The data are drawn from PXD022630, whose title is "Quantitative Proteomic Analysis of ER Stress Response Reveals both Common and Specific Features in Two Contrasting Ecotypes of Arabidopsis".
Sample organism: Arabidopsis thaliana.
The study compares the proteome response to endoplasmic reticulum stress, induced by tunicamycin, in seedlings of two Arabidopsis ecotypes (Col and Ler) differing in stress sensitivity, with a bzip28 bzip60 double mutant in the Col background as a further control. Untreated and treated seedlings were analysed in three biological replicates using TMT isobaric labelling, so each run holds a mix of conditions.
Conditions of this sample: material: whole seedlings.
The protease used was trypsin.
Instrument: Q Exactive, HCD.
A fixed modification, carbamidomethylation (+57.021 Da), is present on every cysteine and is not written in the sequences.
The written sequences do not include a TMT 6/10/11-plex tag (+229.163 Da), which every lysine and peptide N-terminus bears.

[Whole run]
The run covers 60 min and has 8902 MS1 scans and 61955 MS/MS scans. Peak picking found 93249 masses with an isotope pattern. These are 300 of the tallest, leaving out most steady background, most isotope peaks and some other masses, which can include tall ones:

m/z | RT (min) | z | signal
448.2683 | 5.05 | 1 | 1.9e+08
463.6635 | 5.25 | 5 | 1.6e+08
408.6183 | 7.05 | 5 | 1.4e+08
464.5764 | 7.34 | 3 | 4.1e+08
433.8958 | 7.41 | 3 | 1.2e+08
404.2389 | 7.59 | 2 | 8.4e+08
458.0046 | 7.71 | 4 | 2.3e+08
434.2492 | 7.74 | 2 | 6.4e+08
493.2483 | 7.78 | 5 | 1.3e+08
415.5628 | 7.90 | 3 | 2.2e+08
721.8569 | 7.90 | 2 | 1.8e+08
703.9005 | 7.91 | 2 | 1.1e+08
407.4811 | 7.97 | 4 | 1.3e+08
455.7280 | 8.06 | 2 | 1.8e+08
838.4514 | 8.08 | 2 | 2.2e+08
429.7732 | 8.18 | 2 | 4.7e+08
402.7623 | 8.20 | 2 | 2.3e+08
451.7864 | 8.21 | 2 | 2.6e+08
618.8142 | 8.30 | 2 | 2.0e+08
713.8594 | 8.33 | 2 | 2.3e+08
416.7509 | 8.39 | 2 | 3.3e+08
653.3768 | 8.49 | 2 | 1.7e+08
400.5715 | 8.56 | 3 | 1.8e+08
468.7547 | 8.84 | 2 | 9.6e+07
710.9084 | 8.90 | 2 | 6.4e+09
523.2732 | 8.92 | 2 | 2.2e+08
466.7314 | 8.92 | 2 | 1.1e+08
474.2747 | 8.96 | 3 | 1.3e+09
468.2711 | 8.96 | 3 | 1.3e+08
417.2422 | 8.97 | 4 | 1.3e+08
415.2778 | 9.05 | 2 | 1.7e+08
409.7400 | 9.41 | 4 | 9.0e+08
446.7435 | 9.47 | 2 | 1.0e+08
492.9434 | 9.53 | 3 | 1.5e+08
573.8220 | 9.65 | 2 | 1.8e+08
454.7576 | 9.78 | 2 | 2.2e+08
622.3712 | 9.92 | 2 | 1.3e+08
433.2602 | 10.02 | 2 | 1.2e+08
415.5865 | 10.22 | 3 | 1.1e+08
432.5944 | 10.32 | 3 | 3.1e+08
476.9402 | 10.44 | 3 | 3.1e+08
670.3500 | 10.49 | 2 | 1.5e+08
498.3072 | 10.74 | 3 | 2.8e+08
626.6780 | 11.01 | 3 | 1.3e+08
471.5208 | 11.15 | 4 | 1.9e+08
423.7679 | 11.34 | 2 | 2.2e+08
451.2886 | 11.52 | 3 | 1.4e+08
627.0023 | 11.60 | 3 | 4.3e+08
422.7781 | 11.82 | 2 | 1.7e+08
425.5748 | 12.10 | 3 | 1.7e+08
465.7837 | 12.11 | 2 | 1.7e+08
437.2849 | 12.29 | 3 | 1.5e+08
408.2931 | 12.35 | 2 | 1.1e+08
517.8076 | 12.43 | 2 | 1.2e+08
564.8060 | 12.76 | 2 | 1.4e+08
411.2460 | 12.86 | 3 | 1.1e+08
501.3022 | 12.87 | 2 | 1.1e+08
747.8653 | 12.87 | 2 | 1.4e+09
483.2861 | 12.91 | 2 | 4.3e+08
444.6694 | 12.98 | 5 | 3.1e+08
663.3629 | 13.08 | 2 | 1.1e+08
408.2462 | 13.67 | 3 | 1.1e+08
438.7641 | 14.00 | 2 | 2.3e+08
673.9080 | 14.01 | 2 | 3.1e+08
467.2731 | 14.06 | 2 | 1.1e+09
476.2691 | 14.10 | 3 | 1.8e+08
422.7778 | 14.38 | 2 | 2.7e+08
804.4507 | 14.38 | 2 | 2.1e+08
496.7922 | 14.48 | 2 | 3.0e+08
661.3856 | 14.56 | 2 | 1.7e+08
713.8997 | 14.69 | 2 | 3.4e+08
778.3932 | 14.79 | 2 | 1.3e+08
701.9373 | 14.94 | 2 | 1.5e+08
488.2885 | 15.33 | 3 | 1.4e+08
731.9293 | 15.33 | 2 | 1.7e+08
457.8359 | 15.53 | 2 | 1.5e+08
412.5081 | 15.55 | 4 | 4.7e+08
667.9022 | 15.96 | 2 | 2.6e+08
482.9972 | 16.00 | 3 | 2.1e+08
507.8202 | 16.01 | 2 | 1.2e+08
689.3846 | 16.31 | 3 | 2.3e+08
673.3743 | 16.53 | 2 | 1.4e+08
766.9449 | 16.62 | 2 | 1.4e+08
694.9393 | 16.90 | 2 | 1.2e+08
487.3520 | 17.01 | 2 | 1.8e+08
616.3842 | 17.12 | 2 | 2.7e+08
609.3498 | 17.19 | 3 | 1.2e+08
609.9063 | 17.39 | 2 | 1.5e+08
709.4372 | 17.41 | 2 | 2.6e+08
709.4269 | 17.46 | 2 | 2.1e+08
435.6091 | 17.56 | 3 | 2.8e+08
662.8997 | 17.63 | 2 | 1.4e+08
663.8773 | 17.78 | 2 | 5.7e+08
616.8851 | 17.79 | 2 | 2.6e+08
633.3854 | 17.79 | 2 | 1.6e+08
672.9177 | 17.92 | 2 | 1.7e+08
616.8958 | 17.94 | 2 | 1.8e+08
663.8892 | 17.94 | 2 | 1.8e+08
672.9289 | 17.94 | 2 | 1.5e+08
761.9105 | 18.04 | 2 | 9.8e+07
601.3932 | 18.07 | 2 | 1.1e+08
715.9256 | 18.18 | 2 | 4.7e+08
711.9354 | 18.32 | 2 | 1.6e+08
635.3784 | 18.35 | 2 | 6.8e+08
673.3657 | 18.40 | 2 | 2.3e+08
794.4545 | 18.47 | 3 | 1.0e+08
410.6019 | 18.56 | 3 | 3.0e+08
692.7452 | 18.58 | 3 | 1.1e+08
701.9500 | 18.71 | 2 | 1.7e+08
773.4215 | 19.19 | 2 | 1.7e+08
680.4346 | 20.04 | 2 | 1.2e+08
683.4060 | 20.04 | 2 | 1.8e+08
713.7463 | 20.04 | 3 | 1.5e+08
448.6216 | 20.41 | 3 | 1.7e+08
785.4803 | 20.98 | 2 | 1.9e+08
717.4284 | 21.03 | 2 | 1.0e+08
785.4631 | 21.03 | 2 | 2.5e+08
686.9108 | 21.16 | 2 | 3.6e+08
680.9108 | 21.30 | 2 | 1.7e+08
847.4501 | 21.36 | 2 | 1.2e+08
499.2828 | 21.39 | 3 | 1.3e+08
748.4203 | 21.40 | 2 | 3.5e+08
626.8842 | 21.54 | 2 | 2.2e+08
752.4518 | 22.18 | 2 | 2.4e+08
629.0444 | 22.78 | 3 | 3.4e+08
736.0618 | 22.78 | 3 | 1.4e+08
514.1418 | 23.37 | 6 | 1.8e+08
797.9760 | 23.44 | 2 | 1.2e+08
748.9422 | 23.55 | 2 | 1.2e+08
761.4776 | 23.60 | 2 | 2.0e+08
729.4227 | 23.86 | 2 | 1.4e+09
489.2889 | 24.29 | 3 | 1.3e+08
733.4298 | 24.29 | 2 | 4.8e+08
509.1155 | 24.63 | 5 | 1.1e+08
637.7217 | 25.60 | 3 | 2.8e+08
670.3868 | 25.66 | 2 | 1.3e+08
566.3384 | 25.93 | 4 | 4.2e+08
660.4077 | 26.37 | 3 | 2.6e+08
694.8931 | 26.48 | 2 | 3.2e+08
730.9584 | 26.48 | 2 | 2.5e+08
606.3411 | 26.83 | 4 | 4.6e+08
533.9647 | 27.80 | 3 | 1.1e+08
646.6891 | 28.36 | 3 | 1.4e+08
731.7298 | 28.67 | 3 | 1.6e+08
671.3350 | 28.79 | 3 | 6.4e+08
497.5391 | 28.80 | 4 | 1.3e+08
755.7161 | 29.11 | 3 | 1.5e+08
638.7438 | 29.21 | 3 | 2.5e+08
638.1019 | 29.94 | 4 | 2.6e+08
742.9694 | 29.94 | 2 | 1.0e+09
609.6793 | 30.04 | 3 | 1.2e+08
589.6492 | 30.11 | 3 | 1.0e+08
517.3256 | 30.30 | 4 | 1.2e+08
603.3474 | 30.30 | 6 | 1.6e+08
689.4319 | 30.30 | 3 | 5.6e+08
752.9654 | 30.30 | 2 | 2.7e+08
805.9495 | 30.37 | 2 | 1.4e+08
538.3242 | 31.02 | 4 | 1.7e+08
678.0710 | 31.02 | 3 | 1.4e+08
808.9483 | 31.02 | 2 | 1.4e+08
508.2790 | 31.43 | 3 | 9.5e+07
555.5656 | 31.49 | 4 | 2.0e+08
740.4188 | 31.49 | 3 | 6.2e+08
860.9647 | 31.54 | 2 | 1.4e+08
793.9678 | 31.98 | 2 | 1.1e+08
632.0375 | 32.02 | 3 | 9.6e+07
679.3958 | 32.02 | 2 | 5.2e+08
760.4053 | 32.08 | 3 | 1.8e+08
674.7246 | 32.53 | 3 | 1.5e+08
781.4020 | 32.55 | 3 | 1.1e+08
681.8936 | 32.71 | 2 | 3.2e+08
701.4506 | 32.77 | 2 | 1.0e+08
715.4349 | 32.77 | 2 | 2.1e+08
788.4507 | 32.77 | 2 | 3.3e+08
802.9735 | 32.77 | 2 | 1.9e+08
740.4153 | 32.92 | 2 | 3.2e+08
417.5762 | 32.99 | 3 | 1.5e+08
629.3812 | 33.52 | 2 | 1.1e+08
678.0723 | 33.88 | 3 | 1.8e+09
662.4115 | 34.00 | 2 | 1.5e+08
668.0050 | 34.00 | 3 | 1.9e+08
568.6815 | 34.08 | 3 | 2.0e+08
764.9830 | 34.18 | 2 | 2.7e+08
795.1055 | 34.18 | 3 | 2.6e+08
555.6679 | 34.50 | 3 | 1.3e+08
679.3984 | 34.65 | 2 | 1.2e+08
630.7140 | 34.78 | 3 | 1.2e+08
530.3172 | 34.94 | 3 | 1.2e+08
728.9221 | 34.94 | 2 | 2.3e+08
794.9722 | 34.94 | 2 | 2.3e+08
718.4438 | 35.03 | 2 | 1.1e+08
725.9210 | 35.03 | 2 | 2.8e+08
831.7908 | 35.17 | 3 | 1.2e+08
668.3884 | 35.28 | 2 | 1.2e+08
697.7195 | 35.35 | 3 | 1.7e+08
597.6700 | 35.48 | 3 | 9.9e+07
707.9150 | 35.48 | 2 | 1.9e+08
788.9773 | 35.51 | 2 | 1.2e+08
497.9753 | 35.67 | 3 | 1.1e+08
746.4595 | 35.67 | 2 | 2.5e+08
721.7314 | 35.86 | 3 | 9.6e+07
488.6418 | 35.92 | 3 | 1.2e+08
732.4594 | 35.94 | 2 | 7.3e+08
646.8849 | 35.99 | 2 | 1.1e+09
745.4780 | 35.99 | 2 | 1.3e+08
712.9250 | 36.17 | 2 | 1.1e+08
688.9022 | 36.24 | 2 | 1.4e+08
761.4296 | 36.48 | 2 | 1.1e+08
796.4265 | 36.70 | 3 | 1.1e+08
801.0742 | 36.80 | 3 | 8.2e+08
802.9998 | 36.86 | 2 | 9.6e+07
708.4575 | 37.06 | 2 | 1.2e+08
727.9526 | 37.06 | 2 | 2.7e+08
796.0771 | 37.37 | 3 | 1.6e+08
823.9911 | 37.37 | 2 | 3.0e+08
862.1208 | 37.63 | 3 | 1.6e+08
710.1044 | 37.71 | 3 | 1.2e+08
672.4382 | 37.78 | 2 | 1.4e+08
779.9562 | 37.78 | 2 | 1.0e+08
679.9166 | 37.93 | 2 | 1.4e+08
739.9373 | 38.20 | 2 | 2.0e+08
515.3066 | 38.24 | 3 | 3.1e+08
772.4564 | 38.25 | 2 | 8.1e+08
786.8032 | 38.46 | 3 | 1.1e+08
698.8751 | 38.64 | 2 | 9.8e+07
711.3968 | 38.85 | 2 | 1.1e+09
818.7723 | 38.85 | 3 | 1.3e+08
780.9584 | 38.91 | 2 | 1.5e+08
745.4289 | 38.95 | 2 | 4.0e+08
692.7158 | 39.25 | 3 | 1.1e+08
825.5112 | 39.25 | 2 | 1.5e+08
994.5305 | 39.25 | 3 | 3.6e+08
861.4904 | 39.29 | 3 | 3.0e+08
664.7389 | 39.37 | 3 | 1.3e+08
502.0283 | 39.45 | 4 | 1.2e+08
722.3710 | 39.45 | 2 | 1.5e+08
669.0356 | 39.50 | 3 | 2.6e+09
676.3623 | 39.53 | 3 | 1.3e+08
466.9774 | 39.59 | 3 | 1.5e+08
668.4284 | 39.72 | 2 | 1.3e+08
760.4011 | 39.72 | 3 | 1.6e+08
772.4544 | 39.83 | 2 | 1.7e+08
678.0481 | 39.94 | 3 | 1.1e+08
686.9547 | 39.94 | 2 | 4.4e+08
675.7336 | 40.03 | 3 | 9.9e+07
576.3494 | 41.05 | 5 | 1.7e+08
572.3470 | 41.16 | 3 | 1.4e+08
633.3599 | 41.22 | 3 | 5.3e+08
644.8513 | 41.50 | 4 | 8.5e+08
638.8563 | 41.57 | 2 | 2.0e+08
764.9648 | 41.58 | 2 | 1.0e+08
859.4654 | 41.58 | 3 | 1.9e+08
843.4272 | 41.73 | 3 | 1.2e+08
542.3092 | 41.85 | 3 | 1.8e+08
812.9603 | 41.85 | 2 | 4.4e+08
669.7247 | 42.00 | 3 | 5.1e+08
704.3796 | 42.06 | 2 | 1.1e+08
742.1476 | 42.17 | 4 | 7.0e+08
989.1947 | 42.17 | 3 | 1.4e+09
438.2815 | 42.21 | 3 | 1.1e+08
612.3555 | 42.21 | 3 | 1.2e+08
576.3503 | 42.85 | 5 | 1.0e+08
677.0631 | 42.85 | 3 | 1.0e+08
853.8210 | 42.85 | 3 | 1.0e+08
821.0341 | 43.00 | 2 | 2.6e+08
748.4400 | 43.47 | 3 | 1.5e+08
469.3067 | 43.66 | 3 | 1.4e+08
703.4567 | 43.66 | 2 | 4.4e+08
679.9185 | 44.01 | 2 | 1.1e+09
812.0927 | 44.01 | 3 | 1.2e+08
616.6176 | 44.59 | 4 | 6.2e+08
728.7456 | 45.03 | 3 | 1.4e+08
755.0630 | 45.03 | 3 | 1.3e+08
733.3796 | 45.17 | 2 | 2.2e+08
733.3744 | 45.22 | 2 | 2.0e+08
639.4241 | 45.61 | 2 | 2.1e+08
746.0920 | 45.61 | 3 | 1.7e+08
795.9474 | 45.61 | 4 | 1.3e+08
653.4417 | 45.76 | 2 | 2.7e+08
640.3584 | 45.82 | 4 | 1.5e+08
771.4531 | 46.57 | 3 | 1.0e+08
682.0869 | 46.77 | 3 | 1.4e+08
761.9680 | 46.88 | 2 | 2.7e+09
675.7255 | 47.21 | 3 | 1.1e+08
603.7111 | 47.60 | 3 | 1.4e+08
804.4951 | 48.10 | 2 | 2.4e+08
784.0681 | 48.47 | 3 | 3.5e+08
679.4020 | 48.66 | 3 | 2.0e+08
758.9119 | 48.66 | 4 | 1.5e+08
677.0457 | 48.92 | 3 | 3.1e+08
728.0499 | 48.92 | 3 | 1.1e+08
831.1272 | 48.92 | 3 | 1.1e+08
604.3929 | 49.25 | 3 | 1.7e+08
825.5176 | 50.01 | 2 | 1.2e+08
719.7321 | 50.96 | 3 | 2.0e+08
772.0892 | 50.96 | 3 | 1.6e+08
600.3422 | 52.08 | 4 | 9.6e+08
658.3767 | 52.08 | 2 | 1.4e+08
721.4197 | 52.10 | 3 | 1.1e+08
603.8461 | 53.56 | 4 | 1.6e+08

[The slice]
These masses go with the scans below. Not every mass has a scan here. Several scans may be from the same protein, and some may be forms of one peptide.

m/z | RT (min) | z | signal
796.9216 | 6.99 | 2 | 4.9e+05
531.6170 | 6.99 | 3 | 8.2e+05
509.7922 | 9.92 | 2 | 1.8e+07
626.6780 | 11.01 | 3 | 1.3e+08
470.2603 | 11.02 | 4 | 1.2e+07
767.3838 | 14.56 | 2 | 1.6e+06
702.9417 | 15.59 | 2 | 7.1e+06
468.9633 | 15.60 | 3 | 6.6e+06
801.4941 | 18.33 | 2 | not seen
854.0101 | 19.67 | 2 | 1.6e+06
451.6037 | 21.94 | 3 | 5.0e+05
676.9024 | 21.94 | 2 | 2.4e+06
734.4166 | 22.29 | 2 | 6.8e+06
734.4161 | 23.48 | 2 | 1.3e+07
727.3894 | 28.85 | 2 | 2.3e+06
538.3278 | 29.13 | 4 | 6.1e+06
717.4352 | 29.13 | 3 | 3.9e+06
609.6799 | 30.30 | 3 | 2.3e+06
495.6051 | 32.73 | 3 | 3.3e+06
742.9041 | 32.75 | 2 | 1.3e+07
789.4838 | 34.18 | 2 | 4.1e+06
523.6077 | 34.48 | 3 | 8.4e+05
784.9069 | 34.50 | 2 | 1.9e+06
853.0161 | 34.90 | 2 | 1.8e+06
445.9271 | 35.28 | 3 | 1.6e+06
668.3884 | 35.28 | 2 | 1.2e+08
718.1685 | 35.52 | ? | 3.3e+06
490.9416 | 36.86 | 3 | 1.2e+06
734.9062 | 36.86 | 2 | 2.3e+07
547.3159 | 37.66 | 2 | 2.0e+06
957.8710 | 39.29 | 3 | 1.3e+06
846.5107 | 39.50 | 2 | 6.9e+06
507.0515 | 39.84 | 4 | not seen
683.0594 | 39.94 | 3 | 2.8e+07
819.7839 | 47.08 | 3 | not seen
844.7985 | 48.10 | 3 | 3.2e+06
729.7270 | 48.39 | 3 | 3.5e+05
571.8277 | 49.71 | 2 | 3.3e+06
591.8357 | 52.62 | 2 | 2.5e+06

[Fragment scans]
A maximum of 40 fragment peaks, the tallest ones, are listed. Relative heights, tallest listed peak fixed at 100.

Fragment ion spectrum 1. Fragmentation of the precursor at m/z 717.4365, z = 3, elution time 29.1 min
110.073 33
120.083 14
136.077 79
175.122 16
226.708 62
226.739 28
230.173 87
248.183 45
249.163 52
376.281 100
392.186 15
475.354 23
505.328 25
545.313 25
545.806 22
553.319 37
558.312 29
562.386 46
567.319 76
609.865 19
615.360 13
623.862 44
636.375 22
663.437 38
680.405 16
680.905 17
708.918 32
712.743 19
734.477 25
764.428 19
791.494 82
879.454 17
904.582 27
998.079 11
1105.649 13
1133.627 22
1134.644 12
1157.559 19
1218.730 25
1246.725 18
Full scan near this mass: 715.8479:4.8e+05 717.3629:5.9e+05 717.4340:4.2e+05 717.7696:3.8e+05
Matched peaks: 376.281 (y1), 475.354 (y2), 562.386 (y3), 663.437 (y4), 734.477 (y5), 791.494 (y6), 904.582 (y7), 1133.627 (b8), 567.319 (b8++), 1246.725 (b9), 623.862 (b9++), 680.405 (b10++), 708.918 (b11++), 558.312 (b8-H2O++), 615.360 (b9-NH3++), 1105.649 (a8), 1218.730 (a9), 120.083 (immonium F), 230.173 (intact tag), 680.905 (b10++ M+1), 1134.644 (b8 M+1)
Best match: DRPFVTSTIIGATSVK, probability 0.99
Protein: F19P19.12 protein (F19P19.12, P93818)

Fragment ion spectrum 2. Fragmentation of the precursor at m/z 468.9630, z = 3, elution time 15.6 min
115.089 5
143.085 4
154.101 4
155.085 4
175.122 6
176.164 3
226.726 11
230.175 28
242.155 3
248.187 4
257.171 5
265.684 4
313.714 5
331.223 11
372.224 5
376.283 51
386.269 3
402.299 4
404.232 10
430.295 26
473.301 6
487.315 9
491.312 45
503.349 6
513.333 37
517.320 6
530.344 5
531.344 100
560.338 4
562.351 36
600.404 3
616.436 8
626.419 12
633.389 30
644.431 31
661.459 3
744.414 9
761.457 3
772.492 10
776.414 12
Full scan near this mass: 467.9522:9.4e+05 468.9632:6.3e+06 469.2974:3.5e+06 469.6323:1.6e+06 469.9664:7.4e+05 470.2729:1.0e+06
Matched peaks: 376.283 (y1), 491.312 (y2), 562.351 (y3), 633.389 (y4), 761.457 (y5), 331.223 (b1), 430.295 (b2), 531.344 (b3), 644.431 (b4), 772.492 (b5), 473.301 (y2-H2O), 372.224 (y5-H2O++), 513.333 (b3-H2O), 626.419 (b4-H2O), 402.299 (a2), 503.349 (a3), 616.436 (a4), 115.089 (internal AA-CO), 143.085 (internal AA), 242.155 (internal IQ), 230.175 (intact tag)
Best match: TVTIQAADK, probability 0.99
Protein: Large ribosomal subunit protein eL28z (RPL28A, O82204)

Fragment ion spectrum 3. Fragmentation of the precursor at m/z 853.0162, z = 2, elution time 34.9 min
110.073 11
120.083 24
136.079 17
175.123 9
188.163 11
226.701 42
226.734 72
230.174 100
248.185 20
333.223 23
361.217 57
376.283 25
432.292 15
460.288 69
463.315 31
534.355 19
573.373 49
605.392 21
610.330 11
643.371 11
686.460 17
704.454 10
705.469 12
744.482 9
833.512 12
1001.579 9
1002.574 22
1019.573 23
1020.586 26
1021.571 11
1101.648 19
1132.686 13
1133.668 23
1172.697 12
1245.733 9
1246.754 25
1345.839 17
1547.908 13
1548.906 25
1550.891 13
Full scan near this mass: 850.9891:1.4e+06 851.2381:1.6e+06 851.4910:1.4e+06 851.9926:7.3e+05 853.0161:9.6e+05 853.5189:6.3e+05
Matched peaks: 376.283 (y1), 1019.573 (y7), 361.217 (b1), 460.288 (b2), 573.373 (b3), 686.460 (b4), 333.223 (a1), 432.292 (a2), 230.174 (intact tag), 1020.586 (y7 M+1)
Best match: MVLLEESQGLK, probability 0.90
Protein: hypothetical protein (AT9943_LOCUS11003, A0A7G2ENZ5)

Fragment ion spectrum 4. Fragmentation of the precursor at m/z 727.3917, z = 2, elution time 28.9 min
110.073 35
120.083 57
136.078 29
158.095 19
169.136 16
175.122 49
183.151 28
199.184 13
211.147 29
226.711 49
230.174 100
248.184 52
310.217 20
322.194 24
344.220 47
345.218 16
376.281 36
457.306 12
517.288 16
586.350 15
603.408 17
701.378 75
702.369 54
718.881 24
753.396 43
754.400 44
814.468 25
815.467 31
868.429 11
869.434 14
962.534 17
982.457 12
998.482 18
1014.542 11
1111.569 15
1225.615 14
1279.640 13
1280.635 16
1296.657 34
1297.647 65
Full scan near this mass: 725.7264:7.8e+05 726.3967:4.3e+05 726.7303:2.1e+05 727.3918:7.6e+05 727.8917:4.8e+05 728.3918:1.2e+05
Matched peaks: 175.122 (y1), 753.396 (y7), 868.429 (y8), 344.220 (b1), 457.306 (b2), 586.350 (b3), 701.378 (b4), 814.468 (b5), 1279.640 (b10), 158.095 (y1-NH3), 718.881 (precursor-NH3++), 120.083 (immonium F), 230.174 (intact tag), 345.218 (b1 M+1), 1280.635 (b10 M+1)
Best match: NIEDIFSSGSR, probability 0.99
Protein: ABC transporter G family member 36 (ABCG36, Q9XIE2)

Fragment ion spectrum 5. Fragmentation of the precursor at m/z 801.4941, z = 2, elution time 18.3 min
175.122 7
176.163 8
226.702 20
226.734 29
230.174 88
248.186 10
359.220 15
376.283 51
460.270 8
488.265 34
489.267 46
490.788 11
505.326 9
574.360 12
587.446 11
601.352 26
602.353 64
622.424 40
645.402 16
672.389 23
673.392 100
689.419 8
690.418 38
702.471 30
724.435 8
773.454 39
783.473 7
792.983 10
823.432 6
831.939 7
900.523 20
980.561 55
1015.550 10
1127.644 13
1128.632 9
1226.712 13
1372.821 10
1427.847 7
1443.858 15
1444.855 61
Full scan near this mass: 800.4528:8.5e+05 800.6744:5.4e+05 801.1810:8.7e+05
Matched peaks: 376.283 (y1), 622.424 (y3), 900.523 (y5), 1015.550 (y6), 587.446 (b1), 702.471 (b2), 980.561 (b4), 490.788 (b4++), 1127.644 (b5), 1226.712 (b6), 792.983 (precursor-NH3++), 230.174 (intact tag), 1128.632 (b5 M+1)
Best match: KDYDFVK, probability 0.99
Protein: Chloroplast stem-loop binding protein of 41 kDa b, chloroplastic (CSP41B, Q9SA52)

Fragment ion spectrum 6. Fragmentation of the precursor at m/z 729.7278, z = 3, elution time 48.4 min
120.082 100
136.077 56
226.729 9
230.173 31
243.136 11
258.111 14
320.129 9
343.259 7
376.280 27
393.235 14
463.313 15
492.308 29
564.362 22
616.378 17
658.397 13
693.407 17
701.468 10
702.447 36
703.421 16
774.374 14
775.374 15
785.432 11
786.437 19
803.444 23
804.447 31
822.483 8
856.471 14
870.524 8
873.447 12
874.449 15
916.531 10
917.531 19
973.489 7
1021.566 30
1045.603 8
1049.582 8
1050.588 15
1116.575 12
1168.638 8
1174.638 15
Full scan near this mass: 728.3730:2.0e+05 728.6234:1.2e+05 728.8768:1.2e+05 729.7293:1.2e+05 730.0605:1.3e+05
Matched peaks: 376.280 (y1), 463.313 (y2), 564.362 (y3), 693.407 (y4), 856.471 (y5), 393.235 (b1), 492.308 (b2), 702.447 (b4), 1021.566 (b7), 1168.638 (b8), 320.129 (internal FGD), 120.082 (immonium F), 136.077 (immonium Y), 230.173 (intact tag)
Best match: YVPLFGDFYYETSK, probability 0.99
Protein: F19P19.12 protein (F19P19.12, P93818)

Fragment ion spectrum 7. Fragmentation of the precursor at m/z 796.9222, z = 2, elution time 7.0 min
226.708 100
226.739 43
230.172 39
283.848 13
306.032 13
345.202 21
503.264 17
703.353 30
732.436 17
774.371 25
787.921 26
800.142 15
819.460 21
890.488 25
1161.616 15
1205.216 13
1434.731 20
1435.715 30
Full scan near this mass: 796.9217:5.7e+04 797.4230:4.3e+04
Matched peaks: 732.436 (y6), 819.460 (y7), 890.488 (y8), 1161.616 (y11), 345.202 (b1), 503.264 (b3), 703.353 (b5), 774.371 (b6), 787.921 (precursor-H2O++), 230.172 (intact tag)
Best match: DSAAEASGGAGNK, probability 0.99
Protein: ABC transporter G family member 36 (ABCG36, Q9XIE2)

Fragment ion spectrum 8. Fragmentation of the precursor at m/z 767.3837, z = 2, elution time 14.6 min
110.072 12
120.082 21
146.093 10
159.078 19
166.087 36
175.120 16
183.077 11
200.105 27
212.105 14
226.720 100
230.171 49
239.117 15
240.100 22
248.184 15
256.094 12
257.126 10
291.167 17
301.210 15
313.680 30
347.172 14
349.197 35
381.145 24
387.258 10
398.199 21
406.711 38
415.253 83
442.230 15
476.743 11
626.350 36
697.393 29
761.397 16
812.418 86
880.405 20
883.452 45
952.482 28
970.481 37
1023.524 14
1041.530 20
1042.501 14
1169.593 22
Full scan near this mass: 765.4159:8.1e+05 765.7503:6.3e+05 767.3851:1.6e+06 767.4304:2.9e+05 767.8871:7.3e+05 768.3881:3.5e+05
Matched peaks: 166.087 (y1), 301.210 (b1), 415.253 (b2), 626.350 (b4), 697.393 (b5), 812.418 (b6), 883.452 (b7), 970.481 (b8), 1041.530 (b9), 1169.593 (b10), 347.172 (y3-H2O), 952.482 (b8-H2O), 1023.524 (b9-H2O), 387.258 (a2), 159.078 (internal AS), 200.105 (internal AQ), 212.105 (internal NP), 257.126 (internal QQ), 120.082 (immonium F), 230.171 (intact tag)
Best match: ANPNADASAQQAF, probability 0.99
Protein: hypothetical protein (AT9943_LOCUS11003, A0A7G2ENZ5)

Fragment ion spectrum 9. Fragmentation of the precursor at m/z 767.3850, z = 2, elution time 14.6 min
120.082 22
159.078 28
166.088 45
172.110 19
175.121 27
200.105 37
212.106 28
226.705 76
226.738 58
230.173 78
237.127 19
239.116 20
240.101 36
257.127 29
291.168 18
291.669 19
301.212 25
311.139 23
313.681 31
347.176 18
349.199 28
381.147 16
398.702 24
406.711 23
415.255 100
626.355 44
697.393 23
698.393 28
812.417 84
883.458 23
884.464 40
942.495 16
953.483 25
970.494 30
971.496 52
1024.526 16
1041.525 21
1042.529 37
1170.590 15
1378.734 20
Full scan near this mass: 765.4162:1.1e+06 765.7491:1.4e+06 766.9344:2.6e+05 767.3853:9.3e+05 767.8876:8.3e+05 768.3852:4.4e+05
Same precursor as scan 8 and at about the same time. Shared peaks include that scan's b2, b4, b5, b6, b7, b8, b9 and y1.
Matched peaks: 166.088 (y1), 237.127 (y2), 301.212 (b1), 415.255 (b2), 626.355 (b4), 697.393 (b5), 812.417 (b6), 883.458 (b7), 970.494 (b8), 1041.525 (b9), 347.176 (y3-H2O), 942.495 (a8), 120.082 (immonium F), 230.173 (intact tag)
Best match: ANPNADASAQQAF, probability 0.99
Protein: hypothetical protein (AT9943_LOCUS11003, A0A7G2ENZ5)

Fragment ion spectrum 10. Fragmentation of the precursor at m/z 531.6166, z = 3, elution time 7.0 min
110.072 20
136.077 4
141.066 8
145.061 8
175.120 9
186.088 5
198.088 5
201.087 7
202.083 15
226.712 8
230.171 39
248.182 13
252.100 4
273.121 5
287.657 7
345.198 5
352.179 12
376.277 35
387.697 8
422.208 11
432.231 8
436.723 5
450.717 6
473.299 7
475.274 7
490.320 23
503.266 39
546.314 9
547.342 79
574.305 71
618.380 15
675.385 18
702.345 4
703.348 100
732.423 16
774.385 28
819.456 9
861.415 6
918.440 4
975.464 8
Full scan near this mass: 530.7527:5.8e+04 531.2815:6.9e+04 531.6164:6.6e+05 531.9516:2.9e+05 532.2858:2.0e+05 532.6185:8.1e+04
The same neutral mass as scan 7, in a different charge state and at about the same time. Recurring here: scan 7's b1, b3, b5, b6, y6 and y7.
Matched peaks: 376.277 (y1), 490.320 (y2), 547.342 (y3), 618.380 (y4), 732.423 (y6), 819.456 (y7), 345.198 (b1), 432.231 (b2), 503.266 (b3), 574.305 (b4), 703.348 (b5), 774.385 (b6), 861.415 (b7), 918.440 (b8), 975.464 (b9), 473.299 (y2-NH3), 475.274 (a3), 546.314 (a4), 145.061 (internal SG), 186.088 (internal GGA), 201.087 (internal AE), 202.083 (internal SGG), 273.121 (internal ASGG), 230.171 (intact tag)
Best match: DSAAEASGGAGNK, probability 0.99
Protein: ABC transporter G family member 36 (ABCG36, Q9XIE2)

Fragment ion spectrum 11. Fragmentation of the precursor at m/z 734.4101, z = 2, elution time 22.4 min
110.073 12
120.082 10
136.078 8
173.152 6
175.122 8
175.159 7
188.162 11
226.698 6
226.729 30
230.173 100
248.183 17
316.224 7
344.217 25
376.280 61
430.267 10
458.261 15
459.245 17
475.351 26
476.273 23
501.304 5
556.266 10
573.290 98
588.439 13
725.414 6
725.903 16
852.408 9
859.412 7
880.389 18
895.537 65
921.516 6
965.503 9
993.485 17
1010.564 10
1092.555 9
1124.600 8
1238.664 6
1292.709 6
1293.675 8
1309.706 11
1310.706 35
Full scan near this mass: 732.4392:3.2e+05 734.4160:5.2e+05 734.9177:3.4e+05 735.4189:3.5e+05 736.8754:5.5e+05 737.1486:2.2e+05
Matched peaks: 376.280 (y1), 475.351 (y2), 588.439 (y3), 895.537 (y5), 1010.564 (y6), 1124.600 (y7), 344.217 (b1), 458.261 (b2), 573.290 (b3), 880.389 (b5), 993.485 (b6), 1092.555 (b7), 556.266 (b3-NH3), 316.224 (a1), 430.267 (a2), 852.408 (a5), 725.414 (precursor-H2O++), 725.903 (precursor-NH3++), 120.082 (immonium F), 230.173 (intact tag)
Best match: NNN(+0.98)CFLVK, probability 0.98
Protein: Large ribosomal subunit protein eL28z (RPL28A, O82204)

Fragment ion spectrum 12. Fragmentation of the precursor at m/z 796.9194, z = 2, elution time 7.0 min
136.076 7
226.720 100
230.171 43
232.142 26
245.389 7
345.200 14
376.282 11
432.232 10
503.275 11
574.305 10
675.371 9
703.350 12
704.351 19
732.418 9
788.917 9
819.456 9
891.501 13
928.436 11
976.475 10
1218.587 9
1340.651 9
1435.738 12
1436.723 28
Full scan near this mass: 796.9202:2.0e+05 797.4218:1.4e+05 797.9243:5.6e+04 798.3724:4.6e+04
The same neutral mass as scan 10, at another charge and at about the same time. Shared peaks include scan 10's b1, b2, b3, b4, b5, y1, y6 and y7.
Matched peaks: 376.282 (y1), 732.418 (y6), 819.456 (y7), 345.200 (b1), 432.232 (b2), 503.275 (b3), 574.305 (b4), 703.350 (b5), 230.171 (intact tag)
Best match: DSAAEASGGAGNK, probability 0.90
Protein: ABC transporter G family member 36 (ABCG36, Q9XIE2)

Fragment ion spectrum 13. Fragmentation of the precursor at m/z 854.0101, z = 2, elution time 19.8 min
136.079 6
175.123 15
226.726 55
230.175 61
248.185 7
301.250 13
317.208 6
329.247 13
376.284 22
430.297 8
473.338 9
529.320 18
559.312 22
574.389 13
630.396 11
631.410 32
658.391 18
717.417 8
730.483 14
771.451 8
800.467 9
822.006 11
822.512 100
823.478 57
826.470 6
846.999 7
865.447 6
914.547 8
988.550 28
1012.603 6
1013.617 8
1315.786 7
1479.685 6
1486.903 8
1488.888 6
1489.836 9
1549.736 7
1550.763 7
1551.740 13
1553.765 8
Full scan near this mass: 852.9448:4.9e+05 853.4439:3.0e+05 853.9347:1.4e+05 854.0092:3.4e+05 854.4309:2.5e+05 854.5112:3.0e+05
Matched peaks: 376.284 (y1), 574.389 (y3), 631.410 (y4), 730.483 (y5), 329.247 (b1), 430.297 (b2), 717.417 (b5), 1012.603 (b8-CH4SO), 301.250 (a1), 822.006 (precursor-CH4SO++), 230.175 (intact tag)
Best match: VTTGEM(+15.99)IVGPTK, probability 0.99
Protein: ABC transporter G family member 36 (ABCG36, Q9XIE2) (or a close relative)

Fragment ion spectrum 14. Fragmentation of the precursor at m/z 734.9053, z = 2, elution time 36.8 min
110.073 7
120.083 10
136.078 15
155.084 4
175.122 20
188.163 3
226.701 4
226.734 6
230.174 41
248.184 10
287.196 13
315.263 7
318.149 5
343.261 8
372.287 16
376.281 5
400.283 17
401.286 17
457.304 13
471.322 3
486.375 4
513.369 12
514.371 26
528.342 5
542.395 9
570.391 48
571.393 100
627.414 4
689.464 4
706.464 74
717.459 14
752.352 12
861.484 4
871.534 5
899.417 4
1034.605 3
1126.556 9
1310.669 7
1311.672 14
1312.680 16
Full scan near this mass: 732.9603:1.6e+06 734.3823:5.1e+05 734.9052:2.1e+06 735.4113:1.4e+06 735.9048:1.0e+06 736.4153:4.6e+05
Matched peaks: 175.122 (y1), 752.352 (y6), 899.417 (y7), 1126.556 (y9), 343.261 (b1), 457.304 (b2), 570.391 (b3), 717.459 (b4), 871.534 (b6), 1034.605 (b7), 315.263 (a1), 542.395 (a3), 689.464 (a4), 318.149 (internal PGY), 120.083 (immonium F), 136.078 (immonium Y), 230.174 (intact tag)
Best match: LNLFPGYMER, probability 0.99
Protein: F19P19.12 protein (F19P19.12, P93818)

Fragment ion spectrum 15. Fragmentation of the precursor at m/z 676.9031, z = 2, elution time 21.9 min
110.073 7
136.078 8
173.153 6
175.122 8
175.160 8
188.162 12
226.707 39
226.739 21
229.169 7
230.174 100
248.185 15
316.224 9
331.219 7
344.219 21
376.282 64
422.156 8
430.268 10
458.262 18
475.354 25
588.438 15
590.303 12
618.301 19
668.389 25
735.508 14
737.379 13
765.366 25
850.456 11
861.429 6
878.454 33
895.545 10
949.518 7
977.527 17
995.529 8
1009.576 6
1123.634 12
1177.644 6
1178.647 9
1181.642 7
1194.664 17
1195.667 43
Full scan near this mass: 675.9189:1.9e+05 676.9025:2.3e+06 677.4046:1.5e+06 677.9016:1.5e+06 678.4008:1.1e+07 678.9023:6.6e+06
Compared with scan 11, the neutral mass is about 115.01 Da lighter. Shared peaks include scan 11's b1, b2, y1, y2, y3 and y5. Moved by the same mass: scan 11's b5 to 765.366 (b4 here), b6 to 878.454 (b5 here), b7 to 977.527 (b6 here), y7 to 1009.576 (y6 here).
Matched peaks: 376.282 (y1), 475.354 (y2), 588.438 (y3), 735.508 (y4), 895.545 (y5), 1009.576 (y6), 344.219 (b1), 458.262 (b2), 618.301 (b3), 765.366 (b4), 878.454 (b5), 977.527 (b6), 861.429 (b5-NH3), 316.224 (a1), 430.268 (a2), 590.303 (a3), 737.379 (a4), 850.456 (a5), 949.518 (a6), 668.389 (precursor-NH3++), 422.156 (internal NCF), 230.174 (intact tag)
Best match: NNCFLVK, probability 0.99
Protein: Large ribosomal subunit protein eL28z (RPL28A, O82204) (or a close relative)

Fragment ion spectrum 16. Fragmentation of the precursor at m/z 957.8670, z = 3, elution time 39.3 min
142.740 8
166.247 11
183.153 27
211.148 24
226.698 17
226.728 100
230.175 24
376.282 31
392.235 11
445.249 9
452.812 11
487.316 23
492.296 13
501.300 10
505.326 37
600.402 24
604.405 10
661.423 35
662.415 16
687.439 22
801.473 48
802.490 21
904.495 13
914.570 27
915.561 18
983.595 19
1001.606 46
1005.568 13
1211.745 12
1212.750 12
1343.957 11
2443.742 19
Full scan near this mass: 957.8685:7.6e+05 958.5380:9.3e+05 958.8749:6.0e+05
Matched peaks: 376.282 (y1), 505.326 (y2), 604.405 (y3), 661.423 (y4), 1005.568 (y7), 487.316 (b3), 600.402 (b4), 687.439 (b5), 801.473 (b6), 914.570 (b7), 1001.606 (b8), 1211.745 (b10), 983.595 (b8-H2O), 183.153 (internal PL-CO), 211.148 (internal PL), 230.175 (intact tag), 662.415 (y4 M+1), 915.561 (b7 M+1), 1212.750 (b10 M+1)
Best match: VSALSNLSPLLGQNQDTNEGVEK, probability 0.99
Protein: Nuclear pore complex protein NUP214 (AN1_LOCUS4682, A0A654EIR1)

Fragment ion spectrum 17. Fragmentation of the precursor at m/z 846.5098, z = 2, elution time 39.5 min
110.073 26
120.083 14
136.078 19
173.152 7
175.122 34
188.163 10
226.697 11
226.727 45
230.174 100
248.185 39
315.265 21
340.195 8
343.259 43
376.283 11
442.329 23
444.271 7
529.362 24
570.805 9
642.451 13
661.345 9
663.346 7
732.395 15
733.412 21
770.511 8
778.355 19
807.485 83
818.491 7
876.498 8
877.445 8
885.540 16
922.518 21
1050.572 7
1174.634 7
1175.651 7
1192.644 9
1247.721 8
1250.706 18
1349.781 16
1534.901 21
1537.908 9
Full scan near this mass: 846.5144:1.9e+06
Matched peaks: 175.122 (y1), 807.485 (y7), 922.518 (y8), 1050.572 (y9), 1250.706 (y11), 1349.781 (y12), 343.259 (b1), 442.329 (b2), 529.362 (b3), 642.451 (b4), 770.511 (b5), 885.540 (b6), 1192.644 (b9), 1174.634 (b9-H2O), 1175.651 (b9-NH3), 315.265 (a1), 136.078 (immonium Y), 230.174 (intact tag)
Best match: IVSIQN(+0.98)GYSLLVR, probability 0.99
Protein: F19P19.12 protein (F19P19.12, P93818)

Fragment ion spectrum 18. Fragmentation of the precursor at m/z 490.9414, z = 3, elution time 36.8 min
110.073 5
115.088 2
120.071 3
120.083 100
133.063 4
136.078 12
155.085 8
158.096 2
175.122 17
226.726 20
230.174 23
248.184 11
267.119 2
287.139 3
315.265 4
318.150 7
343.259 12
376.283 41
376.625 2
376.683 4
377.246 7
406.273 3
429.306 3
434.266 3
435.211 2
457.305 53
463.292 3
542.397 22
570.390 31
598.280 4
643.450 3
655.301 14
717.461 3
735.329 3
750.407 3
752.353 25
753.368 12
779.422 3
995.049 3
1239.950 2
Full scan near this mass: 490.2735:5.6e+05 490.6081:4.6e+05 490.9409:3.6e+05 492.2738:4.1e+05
Matched peaks: 175.122 (y1), 435.211 (y3), 598.280 (y4), 655.301 (y5), 752.353 (y6), 376.683 (y6++), 343.259 (b1), 457.305 (b2), 570.390 (b3), 717.461 (b4), 158.096 (y1-NH3), 287.139 (y2-NH3), 735.329 (y6-NH3), 315.265 (a1), 429.306 (a2), 542.397 (a3), 155.085 (internal PG), 318.150 (internal PGY), 120.083 (immonium F), 136.078 (immonium Y), 230.174 (intact tag), 753.368 (y6 M+1)
Best match: LNLFPGYMER picked at isotope +2, probability 0.99
Protein: F19P19.12 protein (F19P19.12, P93818)

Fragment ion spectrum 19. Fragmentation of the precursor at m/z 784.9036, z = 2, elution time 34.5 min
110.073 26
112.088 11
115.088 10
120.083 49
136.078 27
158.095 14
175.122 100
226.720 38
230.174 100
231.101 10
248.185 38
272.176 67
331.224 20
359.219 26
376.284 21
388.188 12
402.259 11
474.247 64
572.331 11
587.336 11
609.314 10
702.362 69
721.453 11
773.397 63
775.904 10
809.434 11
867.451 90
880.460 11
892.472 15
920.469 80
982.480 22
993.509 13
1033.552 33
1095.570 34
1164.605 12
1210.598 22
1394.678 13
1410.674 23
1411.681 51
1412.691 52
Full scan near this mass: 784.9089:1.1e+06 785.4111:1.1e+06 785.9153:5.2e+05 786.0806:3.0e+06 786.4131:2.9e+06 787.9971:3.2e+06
Matched peaks: 175.122 (y1), 867.451 (y7), 982.480 (y8), 1095.570 (y9), 1210.598 (y10), 359.219 (b1), 474.247 (b2), 587.336 (b3), 702.362 (b4), 773.397 (b5), 920.469 (b6), 1033.552 (b7), 1164.605 (b8), 1394.678 (b10), 158.095 (y1-NH3), 388.188 (y3-NH3), 331.224 (a1), 892.472 (a6), 775.904 (precursor-H2O++), 231.101 (internal TE), 112.088 (immonium R-NH3), 120.083 (immonium F), 230.174 (intact tag)
Best match: EDIDAFLMTER, probability 0.99
Protein: F19P19.12 protein (F19P19.12, P93818)

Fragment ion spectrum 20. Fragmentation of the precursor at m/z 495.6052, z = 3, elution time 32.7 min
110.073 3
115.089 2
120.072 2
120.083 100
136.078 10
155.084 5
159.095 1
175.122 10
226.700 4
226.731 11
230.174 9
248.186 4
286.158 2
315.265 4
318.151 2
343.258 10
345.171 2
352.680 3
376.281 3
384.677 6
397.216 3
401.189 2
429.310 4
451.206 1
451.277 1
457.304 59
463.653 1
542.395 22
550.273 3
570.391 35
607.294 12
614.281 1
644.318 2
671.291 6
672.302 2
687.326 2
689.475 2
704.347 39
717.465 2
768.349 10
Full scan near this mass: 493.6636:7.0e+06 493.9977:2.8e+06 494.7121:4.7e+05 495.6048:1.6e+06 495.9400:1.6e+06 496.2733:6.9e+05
Against scan 14, this peptide measures about 16.00 Da heavier. Shared peaks include that scan's b1, b2, b3, b4 and y1. Moved by the same mass: that scan's y6 to 768.349.
Matched peaks: 175.122 (y1), 451.206 (y3), 614.281 (y4), 671.291 (y5), 768.349 (y6), 384.677 (y6++), 343.258 (b1), 457.304 (b2), 570.391 (b3), 717.465 (b4), 286.158 (y2-H2O), 550.273 (y4-CH4SO), 607.294 (y5-CH4SO), 704.347 (y6-CH4SO), 352.680 (y6-CH4SO++), 315.265 (a1), 429.310 (a2), 542.395 (a3), 689.475 (a4), 155.084 (internal PG), 318.151 (internal PGY), 120.083 (immonium F), 136.078 (immonium Y), 230.174 (intact tag), 672.302 (y5 M+1)
Best match: LNLFPGYM(+15.99)ER, probability 0.99
Protein: F19P19.12 protein (F19P19.12, P93818)

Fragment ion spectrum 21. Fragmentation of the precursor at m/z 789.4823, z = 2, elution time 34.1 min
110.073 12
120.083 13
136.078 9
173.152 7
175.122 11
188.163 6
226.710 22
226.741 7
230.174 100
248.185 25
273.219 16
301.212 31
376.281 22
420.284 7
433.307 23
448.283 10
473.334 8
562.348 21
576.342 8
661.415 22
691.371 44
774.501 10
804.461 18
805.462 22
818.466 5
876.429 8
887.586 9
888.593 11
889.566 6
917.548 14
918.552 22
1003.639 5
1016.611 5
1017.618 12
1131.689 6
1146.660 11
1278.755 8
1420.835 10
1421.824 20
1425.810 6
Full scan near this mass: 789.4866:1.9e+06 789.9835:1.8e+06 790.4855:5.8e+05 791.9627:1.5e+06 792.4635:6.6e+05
Matched peaks: 376.281 (y1), 433.307 (y2), 562.348 (y3), 661.415 (y4), 774.501 (y5), 887.586 (y6), 301.212 (b1), 448.283 (b2), 576.342 (b3), 691.371 (b4), 804.461 (b5), 917.548 (b6), 1016.611 (b7), 273.219 (a1), 420.284 (a2), 120.083 (immonium F), 230.174 (intact tag)
Best match: AFQDLIVEGK, probability 0.99
Protein: F19P19.12 protein (F19P19.12, P93818)

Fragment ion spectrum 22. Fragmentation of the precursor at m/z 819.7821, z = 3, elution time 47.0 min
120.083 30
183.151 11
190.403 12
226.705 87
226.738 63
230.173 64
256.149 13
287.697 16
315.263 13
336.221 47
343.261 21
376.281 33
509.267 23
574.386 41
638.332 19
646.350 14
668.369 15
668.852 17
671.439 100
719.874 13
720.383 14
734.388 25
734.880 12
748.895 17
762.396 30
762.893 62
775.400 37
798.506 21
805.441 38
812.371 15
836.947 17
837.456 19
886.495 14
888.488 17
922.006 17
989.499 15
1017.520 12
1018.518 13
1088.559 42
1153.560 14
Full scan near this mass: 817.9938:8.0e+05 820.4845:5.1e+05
Matched peaks: 376.281 (y1), 574.386 (y3), 287.697 (y3++), 671.439 (y4), 336.221 (y4++), 646.350 (b3), 775.400 (b4), 888.488 (b5), 1017.520 (b6), 1088.559 (b7), 230.173 (intact tag), 1018.518 (b6 M+1)
Best match: ETWEIEAVMAGGPWPPTK, probability 0.90
Protein: Xaa-Pro dipeptidase (AT9943_LOCUS17037, A0A7G2F8D6)

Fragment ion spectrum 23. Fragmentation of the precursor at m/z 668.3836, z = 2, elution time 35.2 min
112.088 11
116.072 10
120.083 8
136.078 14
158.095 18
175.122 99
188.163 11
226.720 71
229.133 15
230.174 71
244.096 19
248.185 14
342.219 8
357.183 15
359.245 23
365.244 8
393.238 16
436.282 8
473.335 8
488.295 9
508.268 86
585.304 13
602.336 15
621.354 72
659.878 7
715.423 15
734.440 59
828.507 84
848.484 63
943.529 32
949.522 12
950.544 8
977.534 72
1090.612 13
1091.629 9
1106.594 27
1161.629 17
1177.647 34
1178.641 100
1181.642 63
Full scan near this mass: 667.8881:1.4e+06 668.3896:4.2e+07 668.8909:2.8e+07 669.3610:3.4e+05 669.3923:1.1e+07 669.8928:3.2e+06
Matched peaks: 175.122 (y1), 359.245 (y3), 488.295 (y4), 602.336 (y5), 715.423 (y6), 828.507 (y7), 943.529 (y8), 393.238 (b1), 508.268 (b2), 621.354 (b3), 734.440 (b4), 848.484 (b5), 977.534 (b6), 1090.612 (b7), 158.095 (y1-NH3), 229.133 (y2-NH3), 342.219 (y3-NH3), 585.304 (y5-NH3), 365.244 (a1), 949.522 (a6), 659.878 (precursor-NH3++), 244.096 (internal NE), 357.183 (internal LNE), 112.088 (immonium R-NH3), 136.078 (immonium Y), 230.174 (intact tag), 1091.629 (b7 M+1)
Best match: YDLLNELAR, probability 0.99
Protein: ABC transporter G family member 36 (ABCG36, Q9XIE2) (or a close relative)

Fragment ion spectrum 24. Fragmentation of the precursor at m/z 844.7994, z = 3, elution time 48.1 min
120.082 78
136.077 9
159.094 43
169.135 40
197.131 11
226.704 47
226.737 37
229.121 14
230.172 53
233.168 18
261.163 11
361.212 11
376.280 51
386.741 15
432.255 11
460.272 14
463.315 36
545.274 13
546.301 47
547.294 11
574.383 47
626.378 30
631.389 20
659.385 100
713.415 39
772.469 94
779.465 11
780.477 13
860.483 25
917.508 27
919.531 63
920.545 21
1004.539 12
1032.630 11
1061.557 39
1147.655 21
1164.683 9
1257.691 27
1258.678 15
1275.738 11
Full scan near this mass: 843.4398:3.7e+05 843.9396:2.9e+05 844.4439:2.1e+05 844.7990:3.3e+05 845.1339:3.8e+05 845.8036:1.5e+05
Matched peaks: 376.280 (y1), 463.315 (y2), 626.378 (y3), 713.415 (y4), 860.483 (y5), 917.508 (y6), 1004.539 (y7), 1061.557 (y8), 1257.691 (y10), 361.212 (b1), 432.255 (b2), 546.301 (b3), 659.385 (b4), 772.469 (b5), 919.531 (b6), 1032.630 (b7), 1147.655 (b8), 1258.678 (b9-NH3), 631.389 (a4), 169.135 (internal PV-CO), 197.131 (internal PV), 229.121 (internal LD), 233.168 (internal IF-CO), 261.163 (internal IF), 545.274 (internal PVGSGF), 120.082 (immonium F), 136.077 (immonium Y), 230.172 (intact tag), 920.545 (b6 M+1)
Best match: MANIIFLDQPVGSGFSYSK, probability 0.99
Protein: Serine carboxypeptidase-like 8 (SCPL8, Q8RUW5)

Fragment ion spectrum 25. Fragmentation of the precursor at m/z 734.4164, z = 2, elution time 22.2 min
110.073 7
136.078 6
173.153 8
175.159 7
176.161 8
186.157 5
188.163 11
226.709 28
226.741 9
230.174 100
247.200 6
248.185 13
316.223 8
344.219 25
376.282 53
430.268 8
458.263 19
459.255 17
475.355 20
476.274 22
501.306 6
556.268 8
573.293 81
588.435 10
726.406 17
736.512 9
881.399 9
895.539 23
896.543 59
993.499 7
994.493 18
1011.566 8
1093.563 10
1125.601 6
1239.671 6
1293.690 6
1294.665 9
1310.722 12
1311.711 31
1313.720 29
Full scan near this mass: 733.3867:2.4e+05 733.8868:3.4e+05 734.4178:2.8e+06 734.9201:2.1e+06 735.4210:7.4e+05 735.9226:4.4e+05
The same precursor as scan 11 and at about the same time. The peaks in common include that scan's b1, b2, b3, y1, y2, y3 and y5.
Matched peaks: 376.282 (y1), 475.355 (y2), 588.435 (y3), 895.539 (y5), 344.219 (b1), 458.263 (b2), 573.293 (b3), 556.268 (b3-NH3), 316.223 (a1), 430.268 (a2), 230.174 (intact tag)
Best match: NNN(+0.98)CFLVK, probability 0.90; alternatively NN(+0.98)NCFLVK, probability 0.10
Protein: Large ribosomal subunit protein eL28z (RPL28A, O82204)

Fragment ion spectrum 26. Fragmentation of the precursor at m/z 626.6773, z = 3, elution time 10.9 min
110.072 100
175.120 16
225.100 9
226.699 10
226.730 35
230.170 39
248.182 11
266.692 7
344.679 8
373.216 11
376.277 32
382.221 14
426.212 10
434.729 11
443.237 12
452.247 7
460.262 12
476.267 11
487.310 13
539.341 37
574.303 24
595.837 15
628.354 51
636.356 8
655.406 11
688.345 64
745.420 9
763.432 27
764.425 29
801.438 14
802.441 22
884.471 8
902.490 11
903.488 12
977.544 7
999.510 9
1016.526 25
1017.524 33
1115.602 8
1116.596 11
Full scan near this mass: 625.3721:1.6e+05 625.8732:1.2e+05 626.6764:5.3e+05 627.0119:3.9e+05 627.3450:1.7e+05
Matched peaks: 376.277 (y1), 539.341 (y2), 763.432 (y4), 382.221 (y4++), 595.837 (y8++), 460.262 (b2), 574.303 (b3), 688.345 (b4), 801.438 (b5), 902.490 (b6), 1016.526 (b7), 1115.602 (b8), 745.420 (y4-H2O), 373.216 (y4-H2O++), 884.471 (b6-H2O), 999.510 (b7-NH3), 225.100 (internal HS), 110.072 (immonium H), 230.170 (intact tag), 903.488 (b6 M+1), 1116.596 (b8 M+1)
Best match: ETNNLTNVHSYK, probability 0.90
Protein: Large ribosomal subunit protein eL28z (RPL28A, O82204)

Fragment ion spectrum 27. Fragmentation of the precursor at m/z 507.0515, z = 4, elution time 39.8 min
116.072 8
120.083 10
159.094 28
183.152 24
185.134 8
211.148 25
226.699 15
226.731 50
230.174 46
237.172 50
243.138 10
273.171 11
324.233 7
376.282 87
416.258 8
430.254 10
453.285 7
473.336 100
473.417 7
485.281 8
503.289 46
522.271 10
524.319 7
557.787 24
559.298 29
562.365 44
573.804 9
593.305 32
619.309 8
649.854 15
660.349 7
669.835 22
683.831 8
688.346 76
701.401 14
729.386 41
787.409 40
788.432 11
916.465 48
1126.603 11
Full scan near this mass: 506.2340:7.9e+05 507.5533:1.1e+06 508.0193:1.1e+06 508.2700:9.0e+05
Matched peaks: 376.282 (y1), 473.336 (y2), 237.172 (y2++), 430.254 (b2), 559.298 (b3), 688.346 (b4), 787.409 (b5), 916.465 (b6), 1126.603 (b8), 660.349 (a4), 183.152 (internal PI-CO), 185.134 (internal AL), 211.148 (internal PI), 243.138 (internal LE), 324.233 (internal PIL), 453.285 (internal EPIL), 524.319 (internal PILEA), 230.174 (intact tag)
Best match: EAEEVEPILEALPK, probability 0.99
Protein: Chloroplast stem-loop binding protein of 41 kDa b, chloroplastic (CSP41B, Q9SA52)

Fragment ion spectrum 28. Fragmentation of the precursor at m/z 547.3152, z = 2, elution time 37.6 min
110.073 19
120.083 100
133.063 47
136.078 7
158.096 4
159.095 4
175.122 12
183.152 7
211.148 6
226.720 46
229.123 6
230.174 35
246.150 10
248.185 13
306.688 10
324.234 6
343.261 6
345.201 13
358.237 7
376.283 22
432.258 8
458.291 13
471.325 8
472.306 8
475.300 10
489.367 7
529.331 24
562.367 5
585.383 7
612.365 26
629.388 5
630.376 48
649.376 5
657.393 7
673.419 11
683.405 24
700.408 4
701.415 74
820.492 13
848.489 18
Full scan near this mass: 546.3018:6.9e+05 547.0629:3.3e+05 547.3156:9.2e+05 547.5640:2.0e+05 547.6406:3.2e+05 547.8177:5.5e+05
Matched peaks: 133.063 (y1), 246.150 (y2), 345.201 (b1), 458.291 (b2), 529.331 (b3), 630.376 (b4), 701.415 (b5), 848.489 (b6), 229.123 (y2-NH3), 612.365 (b4-H2O), 683.405 (b5-H2O), 673.419 (a5), 820.492 (a6), 120.083 (immonium F), 230.174 (intact tag)
Best match: DLATAFLN, probability 0.99
Protein: Chloroplast stem-loop binding protein of 41 kDa b, chloroplastic (CSP41B, Q9SA52)

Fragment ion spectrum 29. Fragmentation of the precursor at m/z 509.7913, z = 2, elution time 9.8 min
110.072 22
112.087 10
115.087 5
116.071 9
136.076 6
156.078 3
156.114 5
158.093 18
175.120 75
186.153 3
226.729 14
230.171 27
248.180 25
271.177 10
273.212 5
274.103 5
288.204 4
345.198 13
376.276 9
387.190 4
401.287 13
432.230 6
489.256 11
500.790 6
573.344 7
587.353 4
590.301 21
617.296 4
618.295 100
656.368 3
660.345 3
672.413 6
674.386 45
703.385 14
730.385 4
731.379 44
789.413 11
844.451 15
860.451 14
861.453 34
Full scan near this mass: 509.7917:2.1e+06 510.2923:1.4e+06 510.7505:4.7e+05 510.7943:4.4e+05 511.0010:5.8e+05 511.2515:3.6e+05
Matched peaks: 175.120 (y1), 288.204 (y2), 401.287 (y3), 587.353 (y5), 674.386 (y6), 345.198 (b1), 432.230 (b2), 489.256 (b3), 618.295 (b4), 731.379 (b5), 158.093 (y1-NH3), 271.177 (y2-NH3), 656.368 (y6-H2O), 590.301 (a4), 703.385 (a5), 500.790 (precursor-H2O++), 274.103 (internal SGE), 387.190 (internal SGEI), 112.087 (immonium R-NH3), 230.171 (intact tag)
Best match: DSGEILR, probability 0.90
Protein: F19P19.12 protein (F19P19.12, P93818)

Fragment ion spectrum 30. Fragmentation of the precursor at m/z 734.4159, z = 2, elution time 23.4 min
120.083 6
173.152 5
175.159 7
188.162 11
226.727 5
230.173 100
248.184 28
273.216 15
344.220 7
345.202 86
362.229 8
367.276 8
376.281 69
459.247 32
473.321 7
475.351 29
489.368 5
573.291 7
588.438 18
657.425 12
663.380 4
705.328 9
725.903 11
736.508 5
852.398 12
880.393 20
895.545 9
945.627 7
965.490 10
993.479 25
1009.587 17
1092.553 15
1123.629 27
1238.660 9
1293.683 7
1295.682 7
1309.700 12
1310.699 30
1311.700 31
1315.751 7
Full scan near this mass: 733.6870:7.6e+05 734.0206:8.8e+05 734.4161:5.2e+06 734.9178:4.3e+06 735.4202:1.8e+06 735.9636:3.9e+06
Same precursor as scan 25. A modification may sit on another residue here, which would move the fragments between the two sites. Recurring here: that scan's b3, y1, y2, y3 and y5.
Matched peaks: 376.281 (y1), 475.351 (y2), 588.438 (y3), 895.545 (y5), 1009.587 (y6), 1123.629 (y7), 345.202 (b1), 459.247 (b2), 573.291 (b3), 880.393 (b5), 993.479 (b6), 1092.553 (b7), 852.398 (a5), 965.490 (a6), 725.903 (precursor-NH3++), 120.083 (immonium F), 230.173 (intact tag)
Best match: N(+0.98)NNCFLVK, probability 0.80; alternatively NN(+0.98)NCFLVK, probability 0.15
Protein: Large ribosomal subunit protein eL28z (RPL28A, O82204)

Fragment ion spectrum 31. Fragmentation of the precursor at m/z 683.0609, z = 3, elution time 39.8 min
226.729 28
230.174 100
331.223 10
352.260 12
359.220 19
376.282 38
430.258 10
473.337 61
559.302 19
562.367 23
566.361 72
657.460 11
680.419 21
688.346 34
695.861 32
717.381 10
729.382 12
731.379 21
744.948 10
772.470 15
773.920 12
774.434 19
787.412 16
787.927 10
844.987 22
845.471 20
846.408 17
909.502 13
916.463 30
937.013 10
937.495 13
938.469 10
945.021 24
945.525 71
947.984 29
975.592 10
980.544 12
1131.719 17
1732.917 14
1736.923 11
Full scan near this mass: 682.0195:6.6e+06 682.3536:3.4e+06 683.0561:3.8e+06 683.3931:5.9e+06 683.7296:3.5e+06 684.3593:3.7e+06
Relative to scan 27, the neutral mass is about 21.98 Da heavier. Recurring here: scan 27's b2, b3, b4, b5, b6, y1 and y2.
Matched peaks: 376.282 (y1), 473.337 (y2), 657.460 (y4), 1131.719 (y8), 566.361 (y8++), 680.419 (y10++), 744.948 (y11++), 844.987 (y13++), 359.220 (b1), 430.258 (b2), 559.302 (b3), 688.346 (b4), 787.412 (b5), 916.463 (b6), 331.223 (a1), 230.174 (intact tag)
Best match: EAEEVEPILEALPK + a sodium ion in place of a proton (+21.982 Da) (site open), probability 0.90
Protein: Chloroplast stem-loop binding protein of 41 kDa b, chloroplastic (CSP41B, Q9SA52)

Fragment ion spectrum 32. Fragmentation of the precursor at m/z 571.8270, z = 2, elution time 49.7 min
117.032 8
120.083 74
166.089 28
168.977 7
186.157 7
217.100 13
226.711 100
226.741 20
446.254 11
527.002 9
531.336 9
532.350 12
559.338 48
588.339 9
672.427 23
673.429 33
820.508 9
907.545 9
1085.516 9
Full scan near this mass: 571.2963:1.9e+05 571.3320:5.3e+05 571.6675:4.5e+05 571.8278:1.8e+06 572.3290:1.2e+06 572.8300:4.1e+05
Matched peaks: 166.089 (y1), 446.254 (b2), 559.338 (b3), 672.427 (b4), 531.336 (a3), 120.083 (immonium F)
Best match: ESLIFSAF, probability 0.99
Protein: ABC transporter G family member 36 (ABCG36, Q9XIE2) (or a close relative)

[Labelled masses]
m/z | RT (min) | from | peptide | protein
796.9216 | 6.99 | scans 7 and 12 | DSAAEASGGAGNK | ABCG36
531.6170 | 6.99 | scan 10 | DSAAEASGGAGNK | ABCG36
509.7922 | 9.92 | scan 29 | DSGEILR | F19P19.12
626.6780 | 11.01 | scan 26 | ETNNLTNVHSYK | RPL28A
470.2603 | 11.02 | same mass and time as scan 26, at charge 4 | ETNNLTNVHSYK | RPL28A
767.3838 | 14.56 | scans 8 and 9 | ANPNADASAQQAF | hypothetical protein (A0A7G2ENZ5)
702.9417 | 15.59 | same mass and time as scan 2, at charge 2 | TVTIQAADK | RPL28A
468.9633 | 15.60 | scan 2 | TVTIQAADK | RPL28A
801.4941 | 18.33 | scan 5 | KDYDFVK | CSP41B
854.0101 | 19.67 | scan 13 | VTTGEM(+15.99)IVGPTK | ABCG36 (or a close relative)
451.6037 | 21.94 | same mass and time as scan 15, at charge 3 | NNCFLVK | RPL28A (or a close relative)
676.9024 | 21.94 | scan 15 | NNCFLVK | RPL28A (or a close relative)
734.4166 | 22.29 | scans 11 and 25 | NNN(+0.98)CFLVK | RPL28A
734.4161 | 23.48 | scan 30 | N(+0.98)NNCFLVK (site uncertain) | RPL28A
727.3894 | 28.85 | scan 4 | NIEDIFSSGSR | ABCG36
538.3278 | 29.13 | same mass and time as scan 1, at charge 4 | DRPFVTSTIIGATSVK | F19P19.12
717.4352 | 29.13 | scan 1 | DRPFVTSTIIGATSVK | F19P19.12
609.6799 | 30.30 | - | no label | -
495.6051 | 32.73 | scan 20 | LNLFPGYM(+15.99)ER | F19P19.12
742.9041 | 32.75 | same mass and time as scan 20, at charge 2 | LNLFPGYM(+15.99)ER | F19P19.12
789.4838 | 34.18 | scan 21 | AFQDLIVEGK | F19P19.12
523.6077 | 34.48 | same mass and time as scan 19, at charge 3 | EDIDAFLMTER | F19P19.12
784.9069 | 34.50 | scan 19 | EDIDAFLMTER | F19P19.12
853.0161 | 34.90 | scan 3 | MVLLEESQGLK | hypothetical protein (A0A7G2ENZ5)
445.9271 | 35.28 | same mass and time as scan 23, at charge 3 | YDLLNELAR | ABCG36 (or a close relative)
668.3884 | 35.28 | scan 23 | YDLLNELAR | ABCG36 (or a close relative)
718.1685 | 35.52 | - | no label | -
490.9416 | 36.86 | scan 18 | LNLFPGYMER picked at isotope +2 | F19P19.12
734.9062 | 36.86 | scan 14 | LNLFPGYMER | F19P19.12
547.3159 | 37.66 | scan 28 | DLATAFLN | CSP41B
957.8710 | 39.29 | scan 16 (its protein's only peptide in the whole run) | VSALSNLSPLLGQNQDTNEGVEK | Nuclear pore complex protein NUP214 (A0A654EIR1) (rests on one peptide)
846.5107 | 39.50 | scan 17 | IVSIQN(+0.98)GYSLLVR | F19P19.12
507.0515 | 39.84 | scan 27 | EAEEVEPILEALPK | CSP41B
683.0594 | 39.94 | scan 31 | EAEEVEPILEALPK + a sodium ion in place of a proton (+21.982 Da) (site open) | CSP41B
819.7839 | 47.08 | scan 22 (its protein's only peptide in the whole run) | ETWEIEAVMAGGPWPPTK | Xaa-Pro dipeptidase (A0A7G2F8D6) (rests on one peptide)
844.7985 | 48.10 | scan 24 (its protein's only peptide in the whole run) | MANIIFLDQPVGSGFSYSK | SCPL8 (rests on one peptide)
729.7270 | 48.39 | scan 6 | YVPLFGDFYYETSK | F19P19.12
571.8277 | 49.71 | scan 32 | ESLIFSAF | ABCG36 (or a close relative)
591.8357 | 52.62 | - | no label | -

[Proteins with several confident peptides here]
- Scans 1, 6, 14, 17, 18, 19, 20, 21 and 29: 7 peptides of F19P19.12 protein (F19P19.12, P93818). These scans cover residues 195-201, 234-247, 260-269, 298-310, 358-367, 401-416 and 420-430 of its 453 residues.
- Scans 2, 11, 15, 25, 26 and 30: 4 peptides of Large ribosomal subunit protein eL28z (RPL28A, O82204). These scans cover residues 15-22, 36-47 and 56-64 of its 143 residues. 1 of the peptides could also come from a close relative.
- Scans 3, 8 and 9: 2 peptides of hypothetical protein (AT9943_LOCUS11003, A0A7G2ENZ5). These scans cover residues 1-11 and 148-160 of its 370 residues.
- Scans 4, 7, 10, 12, 13, 23 and 32: 5 peptides of ABC transporter G family member 36 (ABCG36, Q9XIE2). These scans cover residues 31-41, 279-287, 351-362, 843-855 and 971-978 of its 1469 residues. 3 of the peptides could also come from a close relative.
- Scans 5, 27, 28 and 31: 3 peptides of Chloroplast stem-loop binding protein of 41 kDa b, chloroplastic (CSP41B, Q9SA52). These scans cover residues 117-123, 141-154 and 252-259 of its 378 residues.